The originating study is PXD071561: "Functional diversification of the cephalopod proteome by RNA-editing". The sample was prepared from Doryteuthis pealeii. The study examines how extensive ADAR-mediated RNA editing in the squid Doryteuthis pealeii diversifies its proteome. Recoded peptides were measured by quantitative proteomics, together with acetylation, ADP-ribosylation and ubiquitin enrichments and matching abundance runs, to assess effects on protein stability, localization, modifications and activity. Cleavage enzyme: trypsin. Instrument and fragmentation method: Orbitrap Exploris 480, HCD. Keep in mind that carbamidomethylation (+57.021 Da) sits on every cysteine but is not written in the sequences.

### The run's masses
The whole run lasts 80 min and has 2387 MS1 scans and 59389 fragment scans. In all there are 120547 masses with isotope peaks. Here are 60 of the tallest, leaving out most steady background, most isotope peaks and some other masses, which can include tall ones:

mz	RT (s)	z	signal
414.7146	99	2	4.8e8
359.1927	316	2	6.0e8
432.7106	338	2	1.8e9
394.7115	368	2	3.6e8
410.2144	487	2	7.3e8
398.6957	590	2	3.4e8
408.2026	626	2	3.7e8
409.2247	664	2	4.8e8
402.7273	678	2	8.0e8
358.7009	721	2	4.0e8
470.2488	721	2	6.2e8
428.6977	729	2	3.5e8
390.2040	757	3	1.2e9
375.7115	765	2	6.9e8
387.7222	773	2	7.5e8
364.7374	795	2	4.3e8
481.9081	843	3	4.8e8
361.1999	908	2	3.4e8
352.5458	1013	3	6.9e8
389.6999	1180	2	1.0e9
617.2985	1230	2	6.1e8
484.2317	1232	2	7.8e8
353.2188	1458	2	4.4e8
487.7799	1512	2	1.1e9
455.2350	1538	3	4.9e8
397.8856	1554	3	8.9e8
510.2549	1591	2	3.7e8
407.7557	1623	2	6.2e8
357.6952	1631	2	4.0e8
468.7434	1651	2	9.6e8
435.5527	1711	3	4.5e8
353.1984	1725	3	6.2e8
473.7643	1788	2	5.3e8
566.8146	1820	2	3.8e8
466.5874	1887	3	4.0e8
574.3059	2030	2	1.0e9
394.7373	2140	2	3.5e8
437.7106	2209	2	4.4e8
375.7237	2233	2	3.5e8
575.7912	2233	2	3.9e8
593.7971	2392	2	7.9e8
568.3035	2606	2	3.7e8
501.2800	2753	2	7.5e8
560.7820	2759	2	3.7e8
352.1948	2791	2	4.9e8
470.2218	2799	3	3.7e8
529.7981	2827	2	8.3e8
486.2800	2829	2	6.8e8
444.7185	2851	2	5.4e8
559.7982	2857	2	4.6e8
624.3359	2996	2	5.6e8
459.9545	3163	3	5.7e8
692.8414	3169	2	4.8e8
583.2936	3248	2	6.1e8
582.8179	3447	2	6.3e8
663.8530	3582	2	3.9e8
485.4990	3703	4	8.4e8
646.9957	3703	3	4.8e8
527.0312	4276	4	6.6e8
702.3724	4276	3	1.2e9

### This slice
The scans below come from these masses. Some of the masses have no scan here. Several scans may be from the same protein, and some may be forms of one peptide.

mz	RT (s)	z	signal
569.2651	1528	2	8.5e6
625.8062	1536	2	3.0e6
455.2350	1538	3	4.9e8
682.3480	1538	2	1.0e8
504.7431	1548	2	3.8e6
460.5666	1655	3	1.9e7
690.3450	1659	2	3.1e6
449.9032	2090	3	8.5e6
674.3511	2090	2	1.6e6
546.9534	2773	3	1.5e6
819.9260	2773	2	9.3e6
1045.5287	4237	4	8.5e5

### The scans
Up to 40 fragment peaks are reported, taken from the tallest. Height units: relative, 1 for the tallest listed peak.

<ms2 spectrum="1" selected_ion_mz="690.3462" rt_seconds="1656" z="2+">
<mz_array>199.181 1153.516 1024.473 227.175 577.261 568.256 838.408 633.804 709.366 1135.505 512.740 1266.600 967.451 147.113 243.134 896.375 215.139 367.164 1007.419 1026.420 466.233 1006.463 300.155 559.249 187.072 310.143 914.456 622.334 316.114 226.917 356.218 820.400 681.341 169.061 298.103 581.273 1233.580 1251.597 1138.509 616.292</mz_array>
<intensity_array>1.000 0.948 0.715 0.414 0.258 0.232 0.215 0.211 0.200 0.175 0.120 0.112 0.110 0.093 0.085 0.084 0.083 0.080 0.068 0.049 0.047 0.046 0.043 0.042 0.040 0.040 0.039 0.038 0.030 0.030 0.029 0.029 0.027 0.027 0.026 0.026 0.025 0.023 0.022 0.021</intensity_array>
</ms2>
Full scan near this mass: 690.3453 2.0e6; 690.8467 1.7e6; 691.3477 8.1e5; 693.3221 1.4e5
Interpreted peaks:
- 147.113: y1
- 169.061: internal EG-H2O
- 187.072: internal EG
- 199.181: a2
- 215.139: internal LE-CO
- 227.175: b2
- 243.134: internal LE
- 298.103: internal EGE-H2O
- 300.155: internal LEG
- 310.143: y2
- 316.114: internal EGE
- 356.218: b3
- 367.164: y3
- 466.233: y4
- 512.740: y9^2
- 568.256: y10-H2O^2
- 577.261: y10^2
- 622.334: y5
- 633.804: y11^2
- 681.341: parent-H2O^2
- 709.366: y6
- 820.400: y7-H2O
- 838.408: y7
- 914.456: b8
- 967.451: y8
- 1006.463: y9-H2O
- 1024.473: y9
- 1135.505: y10-H2O
- 1153.516: y10
- 1233.580: b11
- 1266.600: y11
Sequence: LLEGEESRVGM[+31.9898]K (0.90)
Source protein: 70 kDa neurofilament protein (Q01241, Doryteuthis pealeii)

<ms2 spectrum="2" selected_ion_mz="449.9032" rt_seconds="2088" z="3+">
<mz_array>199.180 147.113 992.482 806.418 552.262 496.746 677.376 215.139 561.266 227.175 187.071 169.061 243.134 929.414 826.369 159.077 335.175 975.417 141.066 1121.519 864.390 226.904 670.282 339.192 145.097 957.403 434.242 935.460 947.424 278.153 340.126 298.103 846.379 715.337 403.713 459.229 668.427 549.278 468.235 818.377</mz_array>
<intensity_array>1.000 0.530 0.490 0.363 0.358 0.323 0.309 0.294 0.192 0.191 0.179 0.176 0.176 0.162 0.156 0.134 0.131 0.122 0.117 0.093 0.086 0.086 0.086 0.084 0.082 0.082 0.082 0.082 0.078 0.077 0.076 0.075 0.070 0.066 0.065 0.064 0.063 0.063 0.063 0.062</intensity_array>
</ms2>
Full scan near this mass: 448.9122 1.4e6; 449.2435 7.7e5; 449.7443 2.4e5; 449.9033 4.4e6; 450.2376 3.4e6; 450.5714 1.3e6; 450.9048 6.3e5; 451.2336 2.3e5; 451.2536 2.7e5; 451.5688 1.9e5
Relative to scan 1, the neutral mass is about 31.99 Da lighter. The peaks in common include that scan's b2 and y1. Moved by the same mass: scan 1's y2 to 278.153, y3 to 335.175, y4 to 434.242, y6 to 677.376, y7 to 806.418.
Interpreted peaks:
- 147.113: y1
- 159.077: internal EG-CO
- 169.061: internal EG-H2O
- 187.071: internal EG
- 199.180: a2
- 215.139: internal LE-CO
- 227.175: b2
- 243.134: internal LE
- 278.153: y2
- 335.175: y3
- 339.192: y6^2
- 403.713: y7^2
- 434.242: y4
- 459.229: y8-H2O^2
- 468.235: y8^2
- 496.746: y9^2
- 552.262: y10-H2O^2
- 561.266: y10^2
- 677.376: y6
- 806.418: y7
- 935.460: y8
- 992.482: y9
- 1121.519: y10
Sequence: LLEGEESRVGMK (0.99)
Source protein: 70 kDa neurofilament protein (Q01241, Doryteuthis pealeii)

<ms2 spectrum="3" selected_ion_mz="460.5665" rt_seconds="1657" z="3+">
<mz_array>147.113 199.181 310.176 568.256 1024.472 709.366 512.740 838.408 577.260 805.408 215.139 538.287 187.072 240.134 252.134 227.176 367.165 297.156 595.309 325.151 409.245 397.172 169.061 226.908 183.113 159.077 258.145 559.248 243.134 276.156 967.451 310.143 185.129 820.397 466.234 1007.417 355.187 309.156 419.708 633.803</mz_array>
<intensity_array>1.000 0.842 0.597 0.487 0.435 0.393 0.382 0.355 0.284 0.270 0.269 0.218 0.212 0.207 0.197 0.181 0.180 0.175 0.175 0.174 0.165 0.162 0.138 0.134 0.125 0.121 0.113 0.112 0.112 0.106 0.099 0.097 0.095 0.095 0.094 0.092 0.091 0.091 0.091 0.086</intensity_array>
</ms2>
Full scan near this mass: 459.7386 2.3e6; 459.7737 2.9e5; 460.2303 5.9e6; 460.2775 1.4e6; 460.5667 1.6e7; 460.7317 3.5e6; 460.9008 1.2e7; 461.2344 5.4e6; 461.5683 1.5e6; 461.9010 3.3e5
The same neutral mass as scan 1, at another charge and at about the same time. Recurring here: scan 1's y4, y6, y7, y8, y9, y9^2, y10^2 and y11^2.
Interpreted peaks:
- 147.113: y1
- 159.077: internal EG-CO
- 169.061: internal EG-H2O
- 187.072: internal EG
- 199.181: a2
- 215.139: internal LE-CO
- 227.176: b2
- 243.134: internal LE
- 310.143: y2
- 355.187: y6^2
- 367.165: y3
- 419.708: y7^2
- 466.234: y4
- 512.740: y9^2
- 568.256: y10-H2O^2
- 577.260: y10^2
- 633.803: y11^2
- 709.366: y6
- 820.397: y7-H2O
- 838.408: y7
- 967.451: y8
- 1024.472: y9
Sequence: LLEGEESRVGM[+31.9898]K (0.90)
Source protein: 70 kDa neurofilament protein (Q01241, Doryteuthis pealeii)

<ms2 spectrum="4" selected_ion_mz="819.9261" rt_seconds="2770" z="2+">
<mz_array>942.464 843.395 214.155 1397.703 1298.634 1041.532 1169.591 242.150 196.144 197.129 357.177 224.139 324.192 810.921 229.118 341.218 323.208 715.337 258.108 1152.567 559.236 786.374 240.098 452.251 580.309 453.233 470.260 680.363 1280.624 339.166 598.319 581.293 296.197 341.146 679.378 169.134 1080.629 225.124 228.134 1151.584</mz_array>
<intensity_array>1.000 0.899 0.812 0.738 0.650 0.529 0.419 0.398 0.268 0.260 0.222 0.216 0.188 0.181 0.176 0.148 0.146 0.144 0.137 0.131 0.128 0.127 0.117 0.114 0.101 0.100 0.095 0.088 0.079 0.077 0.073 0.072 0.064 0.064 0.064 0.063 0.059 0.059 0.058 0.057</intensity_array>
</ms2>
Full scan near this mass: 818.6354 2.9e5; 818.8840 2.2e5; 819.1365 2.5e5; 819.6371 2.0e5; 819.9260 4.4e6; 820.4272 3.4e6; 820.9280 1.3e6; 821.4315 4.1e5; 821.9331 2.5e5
Interpreted peaks:
- 214.155: a2
- 224.139: b2-H2O
- 225.124: b2-NH3
- 228.134: internal QV
- 229.118: internal VE
- 240.098: internal EQ-H2O
- 242.150: b2
- 258.108: internal EQ
- 323.208: b3-H2O
- 324.192: b3-NH3
- 339.166: internal VEQ-H2O
- 341.146: internal PNE
- 341.218: b3
- 357.177: internal VEQ
- 452.251: b4-H2O
- 453.233: b4-NH3
- 470.260: b4
- 559.236: y5
- 580.309: b5-H2O
- 581.293: b5-NH3
- 598.319: b5
- 679.378: b6-H2O
- 680.363: b6-NH3
- 715.337: y6
- 786.374: y7
- 810.921: parent-H2O^2
- 843.395: y8
- 942.464: y9
- 1041.532: y10
- 1151.584: y11-H2O
- 1152.567: y11-NH3
- 1169.591: y11
- 1280.624: y12-H2O
- 1298.634: y12
- 1397.703: y13
Sequence: QIVEQVVGARPNEAE (0.99)
Source protein: 70 kDa neurofilament protein (Q01241, Doryteuthis pealeii)

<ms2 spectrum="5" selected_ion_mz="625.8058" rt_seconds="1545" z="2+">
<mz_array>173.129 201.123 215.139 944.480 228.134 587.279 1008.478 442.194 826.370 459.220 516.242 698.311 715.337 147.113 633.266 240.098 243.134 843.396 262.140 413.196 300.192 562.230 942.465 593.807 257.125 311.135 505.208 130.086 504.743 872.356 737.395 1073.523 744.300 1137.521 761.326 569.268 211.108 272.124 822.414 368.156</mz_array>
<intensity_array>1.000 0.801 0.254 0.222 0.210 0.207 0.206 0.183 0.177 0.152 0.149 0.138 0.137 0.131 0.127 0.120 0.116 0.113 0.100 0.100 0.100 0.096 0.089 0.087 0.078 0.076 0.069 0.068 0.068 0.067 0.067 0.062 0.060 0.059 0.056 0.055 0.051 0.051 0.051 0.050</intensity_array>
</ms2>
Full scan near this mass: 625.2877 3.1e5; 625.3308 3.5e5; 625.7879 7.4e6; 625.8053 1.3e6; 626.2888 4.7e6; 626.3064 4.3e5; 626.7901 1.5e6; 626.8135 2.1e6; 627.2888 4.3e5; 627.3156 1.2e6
Compared with scan 1, the neutral mass is about 129.08 Da lighter. Shared peaks include that scan's y1. Shifted by that mass, divided by the ion's charge: that scan's y11 to 1137.521 (y10 here), y11^2 to 569.268 (y10^2 here).
Interpreted peaks:
- 130.086: y1-NH3
- 147.113: y1
- 215.139: a2
- 243.134: b2
- 504.743: y9^2
- 569.268: y10^2
- 593.807: parent-CH4SO^2
- 822.414: y7
- 944.480: y9-CH4SO
- 1008.478: y9
- 1073.523: y10-CH4SO
- 1137.521: y10
Sequence: LEGEESRVGM[+15.9949]K (0.70)
Source protein: 70 kDa neurofilament protein (Q01241, Doryteuthis pealeii), if the peptide is right

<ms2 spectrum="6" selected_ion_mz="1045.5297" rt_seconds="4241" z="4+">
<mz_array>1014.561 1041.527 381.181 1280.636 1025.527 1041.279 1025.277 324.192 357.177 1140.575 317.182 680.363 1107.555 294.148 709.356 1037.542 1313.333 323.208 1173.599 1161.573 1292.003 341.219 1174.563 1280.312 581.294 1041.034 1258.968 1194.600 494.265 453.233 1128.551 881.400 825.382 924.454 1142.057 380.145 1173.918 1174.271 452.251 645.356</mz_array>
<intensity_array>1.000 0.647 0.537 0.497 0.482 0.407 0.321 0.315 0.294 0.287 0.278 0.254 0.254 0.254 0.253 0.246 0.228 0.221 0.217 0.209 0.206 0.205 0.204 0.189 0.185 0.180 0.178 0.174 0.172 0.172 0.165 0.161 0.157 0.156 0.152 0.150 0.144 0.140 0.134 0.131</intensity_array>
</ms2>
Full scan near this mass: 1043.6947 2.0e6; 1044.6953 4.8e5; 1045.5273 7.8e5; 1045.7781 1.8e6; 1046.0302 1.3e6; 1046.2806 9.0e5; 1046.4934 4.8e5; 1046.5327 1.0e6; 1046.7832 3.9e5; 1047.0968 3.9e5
Interpreted peaks:
- 294.148: y2
- 317.182: y3-CH4SO
- 323.208: b3-H2O
- 324.192: b3-NH3
- 341.219: b3
- 357.177: internal VEQ
- 381.181: y3
- 452.251: b4-H2O
- 453.233: b4-NH3
- 494.265: y4
- 581.294: b5-NH3
- 645.356: y6-CH4SO
- 680.363: b6-NH3
- 709.356: y6
- 881.400: y8
- 1041.034: parent-H2O^4
- 1041.279: parent-NH3^4
- 1041.527: parent-NH3^4 isotope
- 1128.551: y32^3
- 1161.573: y33^3
- 1194.600: y34^3
- 1313.333: y37^3
Sequence: QIVEQVVGARPNEAEVLSTILTRSEGGYEATGDSQISM[+15.9949]K (0.90)
Source protein: 70 kDa neurofilament protein (Q01241, Doryteuthis pealeii)

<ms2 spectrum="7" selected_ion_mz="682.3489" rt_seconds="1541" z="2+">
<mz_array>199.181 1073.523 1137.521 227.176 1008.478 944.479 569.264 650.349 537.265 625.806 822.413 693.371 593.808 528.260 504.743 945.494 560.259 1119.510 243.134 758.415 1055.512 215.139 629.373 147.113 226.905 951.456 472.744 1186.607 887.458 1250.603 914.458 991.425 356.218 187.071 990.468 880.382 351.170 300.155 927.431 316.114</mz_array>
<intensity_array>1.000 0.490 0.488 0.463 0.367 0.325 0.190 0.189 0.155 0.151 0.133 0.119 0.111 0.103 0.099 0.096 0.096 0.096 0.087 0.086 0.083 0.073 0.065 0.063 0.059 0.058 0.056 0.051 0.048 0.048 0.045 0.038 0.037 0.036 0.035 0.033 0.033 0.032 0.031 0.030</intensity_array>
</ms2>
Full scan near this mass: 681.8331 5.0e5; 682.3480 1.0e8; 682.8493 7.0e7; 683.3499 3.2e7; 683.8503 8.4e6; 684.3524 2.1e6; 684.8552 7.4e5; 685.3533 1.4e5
Against scan 2, this peptide measures about 16.00 Da heavier. The peaks in common include that scan's b2 and y1. Moved by the same mass: that scan's y3 to 351.170, y6 to 693.371, y7 to 822.413, y8 to 951.456, y9 to 1008.478.
Interpreted peaks:
- 147.113: y1
- 187.071: internal EG
- 199.181: a2
- 215.139: internal LE-CO
- 227.176: b2
- 243.134: internal LE
- 300.155: internal LEG
- 316.114: internal EGE
- 351.170: y3
- 356.218: b3
- 472.744: y9-CH4SO^2
- 504.743: y9^2
- 537.265: y10-CH4SO^2
- 560.259: y10-H2O^2
- 569.264: y10^2
- 593.808: y11-CH4SO^2
- 625.806: y11^2
- 629.373: y6-CH4SO
- 650.349: parent-CH4SO^2
- 693.371: y6
- 758.415: y7-CH4SO
- 822.413: y7
- 887.458: y8-CH4SO
- 914.458: b8
- 944.479: y9-CH4SO
- 951.456: y8
- 990.468: y9-H2O
- 1008.478: y9
- 1073.523: y10-CH4SO
- 1119.510: y10-H2O
- 1137.521: y10
- 1186.607: y11-CH4SO
- 1250.603: y11
Sequence: LLEGEESRVGM[+15.9949]K (0.99)
Source protein: 70 kDa neurofilament protein (Q01241, Doryteuthis pealeii)

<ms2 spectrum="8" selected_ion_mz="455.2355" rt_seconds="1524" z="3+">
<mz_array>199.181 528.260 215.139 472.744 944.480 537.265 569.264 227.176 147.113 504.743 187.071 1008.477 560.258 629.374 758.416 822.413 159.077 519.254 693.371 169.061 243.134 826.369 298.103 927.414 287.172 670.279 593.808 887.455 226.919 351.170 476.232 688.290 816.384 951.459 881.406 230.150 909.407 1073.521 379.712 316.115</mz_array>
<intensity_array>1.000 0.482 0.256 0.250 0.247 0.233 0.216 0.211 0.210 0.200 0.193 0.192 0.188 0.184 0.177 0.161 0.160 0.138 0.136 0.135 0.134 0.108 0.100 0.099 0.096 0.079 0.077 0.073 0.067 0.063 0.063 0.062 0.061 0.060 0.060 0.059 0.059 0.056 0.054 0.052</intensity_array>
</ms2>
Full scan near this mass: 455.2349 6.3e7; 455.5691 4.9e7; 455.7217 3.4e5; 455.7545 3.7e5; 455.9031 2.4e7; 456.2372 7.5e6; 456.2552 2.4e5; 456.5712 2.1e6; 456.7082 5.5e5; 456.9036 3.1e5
Same neutral mass as scan 7, at another charge and at about the same time. The peaks in common include scan 7's y1, y3, y6, y7, y8, y9, y9^2 and y10^2.
Interpreted peaks:
- 147.113: y1
- 159.077: internal EG-CO
- 169.061: internal EG-H2O
- 187.071: internal EG
- 199.181: a2
- 215.139: internal LE-CO
- 227.176: b2
- 230.150: y2-CH4SO
- 243.134: internal LE
- 287.172: y3-CH4SO
- 298.103: internal EGE-H2O
- 316.115: internal EGE
- 351.170: y3
- 472.744: y9-CH4SO^2
- 476.232: y8^2
- 504.743: y9^2
- 537.265: y10-CH4SO^2
- 560.258: y10-H2O^2
- 569.264: y10^2
- 629.374: y6-CH4SO
- 693.371: y6
- 758.416: y7-CH4SO
- 822.413: y7
- 887.455: y8-CH4SO
- 944.480: y9-CH4SO
- 951.459: y8
- 1008.477: y9
- 1073.521: y10-CH4SO
Sequence: LLEGEESRVGM[+15.9949]K (0.99)
Source protein: 70 kDa neurofilament protein (Q01241, Doryteuthis pealeii)

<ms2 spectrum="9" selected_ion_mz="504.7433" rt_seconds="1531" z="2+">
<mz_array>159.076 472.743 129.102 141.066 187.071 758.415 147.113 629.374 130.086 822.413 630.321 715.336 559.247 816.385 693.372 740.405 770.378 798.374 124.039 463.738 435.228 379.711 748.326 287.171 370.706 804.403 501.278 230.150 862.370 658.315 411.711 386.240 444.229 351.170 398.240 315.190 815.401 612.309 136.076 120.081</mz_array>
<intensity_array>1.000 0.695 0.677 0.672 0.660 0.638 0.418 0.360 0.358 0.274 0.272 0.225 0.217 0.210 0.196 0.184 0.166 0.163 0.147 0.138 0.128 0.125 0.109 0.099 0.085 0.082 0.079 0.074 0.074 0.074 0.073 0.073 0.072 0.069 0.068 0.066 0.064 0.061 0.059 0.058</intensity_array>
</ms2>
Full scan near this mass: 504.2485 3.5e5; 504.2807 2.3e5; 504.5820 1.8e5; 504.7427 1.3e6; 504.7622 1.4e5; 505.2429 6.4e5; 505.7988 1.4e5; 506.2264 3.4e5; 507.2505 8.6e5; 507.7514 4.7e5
Against scan 7, this peptide measures about 355.21 Da lighter. Shared peaks include that scan's y1, y3, y6 and y7. Shifted by that mass: that scan's b8 to 559.247 (b5 here).
Interpreted peaks:
- 129.102: y1-H2O
- 130.086: y1-NH3
- 147.113: y1
- 159.076: a2
- 187.071: b2
- 230.150: y2-CH4SO
- 287.171: y3-CH4SO
- 351.170: y3
- 379.711: y7-CH4SO^2
- 386.240: y4-CH4SO
- 411.711: y7^2
- 472.743: parent-CH4SO^2
- 559.247: b5
- 629.374: y6-CH4SO
- 630.321: a6
- 658.315: b6
- 693.372: y6
- 715.336: b7
- 758.415: y7-CH4SO
- 798.374: b8-CH4SO
- 804.403: y7-H2O
- 822.413: y7
- 862.370: b8
Sequence: GEESRVGM[+15.9949]K (0.99)
Source protein: 70 kDa neurofilament protein (Q01241, Doryteuthis pealeii)

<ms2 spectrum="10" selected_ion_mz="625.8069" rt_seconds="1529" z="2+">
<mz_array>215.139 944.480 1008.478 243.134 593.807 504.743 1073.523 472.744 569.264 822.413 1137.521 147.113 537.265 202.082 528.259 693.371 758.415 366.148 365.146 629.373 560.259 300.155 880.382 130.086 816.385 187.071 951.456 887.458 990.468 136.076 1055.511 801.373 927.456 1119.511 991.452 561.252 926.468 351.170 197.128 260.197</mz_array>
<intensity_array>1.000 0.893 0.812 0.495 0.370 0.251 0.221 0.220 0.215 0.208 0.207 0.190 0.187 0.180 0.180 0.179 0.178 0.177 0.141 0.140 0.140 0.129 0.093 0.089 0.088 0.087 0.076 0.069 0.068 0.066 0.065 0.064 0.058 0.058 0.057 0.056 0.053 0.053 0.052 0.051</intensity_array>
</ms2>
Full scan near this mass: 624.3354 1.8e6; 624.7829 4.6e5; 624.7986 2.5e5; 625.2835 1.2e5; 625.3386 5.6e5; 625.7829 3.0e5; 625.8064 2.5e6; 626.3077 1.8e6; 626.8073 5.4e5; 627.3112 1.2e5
Against scan 7, the neutral mass is about 113.08 Da lighter. The peaks in common include scan 7's y3, y6, y7, y8, y9, y9^2, y10 and y10^2. Moved by the same mass: that scan's b3 to 243.134 (b2 here), b8 to 801.373 (b7 here).
Interpreted peaks:
- 130.086: y1-NH3
- 147.113: y1
- 187.071: internal EG
- 215.139: a2
- 243.134: b2
- 300.155: b3
- 351.170: y3
- 472.744: y9-CH4SO^2
- 504.743: y9^2
- 537.265: y10-CH4SO^2
- 560.259: y10-H2O^2
- 569.264: y10^2
- 593.807: parent-CH4SO^2
- 629.373: y6-CH4SO
- 693.371: y6
- 758.415: y7-CH4SO
- 801.373: b7
- 822.413: y7
- 887.458: y8-CH4SO
- 944.480: y9-CH4SO
- 951.456: y8
- 990.468: y9-H2O
- 991.452: y9-NH3
- 1008.478: y9
- 1073.523: y10-CH4SO
- 1119.511: y10-H2O
- 1137.521: y10
Sequence: LEGEESRVGM[+15.9949]K (0.99)
Source protein: 70 kDa neurofilament protein (Q01241, Doryteuthis pealeii)

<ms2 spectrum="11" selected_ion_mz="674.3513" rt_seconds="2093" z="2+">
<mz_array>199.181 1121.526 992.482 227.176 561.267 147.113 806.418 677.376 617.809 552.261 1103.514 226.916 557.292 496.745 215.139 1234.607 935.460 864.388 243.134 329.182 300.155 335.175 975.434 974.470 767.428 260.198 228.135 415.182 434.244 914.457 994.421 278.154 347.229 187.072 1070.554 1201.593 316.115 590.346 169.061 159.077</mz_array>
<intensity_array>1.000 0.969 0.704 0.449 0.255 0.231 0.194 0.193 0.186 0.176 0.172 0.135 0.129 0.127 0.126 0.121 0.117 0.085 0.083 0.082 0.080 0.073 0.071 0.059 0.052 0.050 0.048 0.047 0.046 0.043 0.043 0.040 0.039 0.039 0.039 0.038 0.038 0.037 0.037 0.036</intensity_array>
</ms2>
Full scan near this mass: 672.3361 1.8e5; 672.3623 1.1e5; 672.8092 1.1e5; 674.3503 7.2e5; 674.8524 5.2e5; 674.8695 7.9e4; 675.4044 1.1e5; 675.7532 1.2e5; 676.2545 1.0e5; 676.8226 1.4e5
The same neutral mass as scan 2, at another charge and at about the same time. The peaks in common include scan 2's y4, y6, y7, y8, y9, y9^2, y10 and y10^2.
Interpreted peaks:
- 147.113: y1
- 159.077: internal EG-CO
- 169.061: internal EG-H2O
- 187.072: internal EG
- 199.181: a2
- 215.139: internal LE-CO
- 227.176: b2
- 243.134: internal LE
- 278.154: y2
- 300.155: internal LEG
- 316.115: internal EGE
- 335.175: y3
- 434.244: y4
- 496.745: y9^2
- 552.261: y10-H2O^2
- 561.267: y10^2
- 590.346: y5
- 617.809: y11^2
- 677.376: y6
- 806.418: y7
- 914.457: b8
- 935.460: y8
- 974.470: y9-H2O
- 992.482: y9
- 1070.554: b10
- 1103.514: y10-H2O
- 1121.526: y10
- 1201.593: b11
- 1234.607: y11
Sequence: LLEGEESRVGMK (0.99)
Source protein: 70 kDa neurofilament protein (Q01241, Doryteuthis pealeii)

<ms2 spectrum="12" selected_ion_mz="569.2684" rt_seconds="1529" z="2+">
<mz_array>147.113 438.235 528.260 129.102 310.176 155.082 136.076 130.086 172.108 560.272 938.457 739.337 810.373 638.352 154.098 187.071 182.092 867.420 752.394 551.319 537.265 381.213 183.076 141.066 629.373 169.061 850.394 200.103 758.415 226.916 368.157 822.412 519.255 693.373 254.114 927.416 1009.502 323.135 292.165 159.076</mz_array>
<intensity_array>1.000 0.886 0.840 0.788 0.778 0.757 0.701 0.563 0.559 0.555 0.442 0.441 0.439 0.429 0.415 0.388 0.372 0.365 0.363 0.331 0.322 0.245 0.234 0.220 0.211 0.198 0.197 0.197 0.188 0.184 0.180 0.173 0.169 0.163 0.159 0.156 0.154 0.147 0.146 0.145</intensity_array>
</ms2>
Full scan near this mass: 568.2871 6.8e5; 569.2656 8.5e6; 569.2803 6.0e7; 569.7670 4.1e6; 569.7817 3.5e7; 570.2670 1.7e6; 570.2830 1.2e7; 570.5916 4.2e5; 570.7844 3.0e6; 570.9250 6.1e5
Compared with scan 10, this peptide measures about 113.08 Da lighter. The peaks in common include that scan's y1, y6 and y7.
Interpreted peaks:
- 129.102: y1-H2O
- 130.086: y1-NH3
- 147.113: y1
- 159.076: a2
- 169.061: b2-H2O
- 187.071: b2
- 537.265: parent-CH4SO^2
- 629.373: y6-CH4SO
- 693.373: y6
- 758.415: y7-CH4SO
- 822.412: y7
- 927.416: b9-CH4SO
Sequence: EGEESRVGM[+15.9949]K (0.65)
Source protein: 70 kDa neurofilament protein (Q01241, Doryteuthis pealeii), if the peptide is right

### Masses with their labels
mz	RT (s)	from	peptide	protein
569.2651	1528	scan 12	EGEESRVGM[+15.9949]K (uncertain)	70 kDa neurofilament protein (Q01241), if the peptide is right
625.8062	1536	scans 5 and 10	LEGEESRVGM[+15.9949]K	70 kDa neurofilament protein (Q01241)
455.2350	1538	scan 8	LLEGEESRVGM[+15.9949]K	70 kDa neurofilament protein (Q01241)
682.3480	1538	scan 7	LLEGEESRVGM[+15.9949]K	70 kDa neurofilament protein (Q01241)
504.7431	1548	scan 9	GEESRVGM[+15.9949]K	70 kDa neurofilament protein (Q01241)
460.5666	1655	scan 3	LLEGEESRVGM[+31.9898]K	70 kDa neurofilament protein (Q01241)
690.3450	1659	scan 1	LLEGEESRVGM[+31.9898]K	70 kDa neurofilament protein (Q01241)
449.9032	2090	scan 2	LLEGEESRVGMK	70 kDa neurofilament protein (Q01241)
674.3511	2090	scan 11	LLEGEESRVGMK	70 kDa neurofilament protein (Q01241)
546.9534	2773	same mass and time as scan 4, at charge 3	QIVEQVVGARPNEAE	70 kDa neurofilament protein (Q01241)
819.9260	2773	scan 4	QIVEQVVGARPNEAE	70 kDa neurofilament protein (Q01241)
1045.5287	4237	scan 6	QIVEQVVGARPNEAEVLSTILTRSEGGYEATGDSQISM[+15.9949]K	70 kDa neurofilament protein (Q01241)

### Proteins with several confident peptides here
- Scans 1, 2, 3, 4, 6, 7, 8, 9, 10 and 11: 5 peptides of 70 kDa neurofilament protein (Q01241, Doryteuthis pealeii). These scans cover residues 441-491 of its 615 residues. Scans 5 and 12 may belong here too.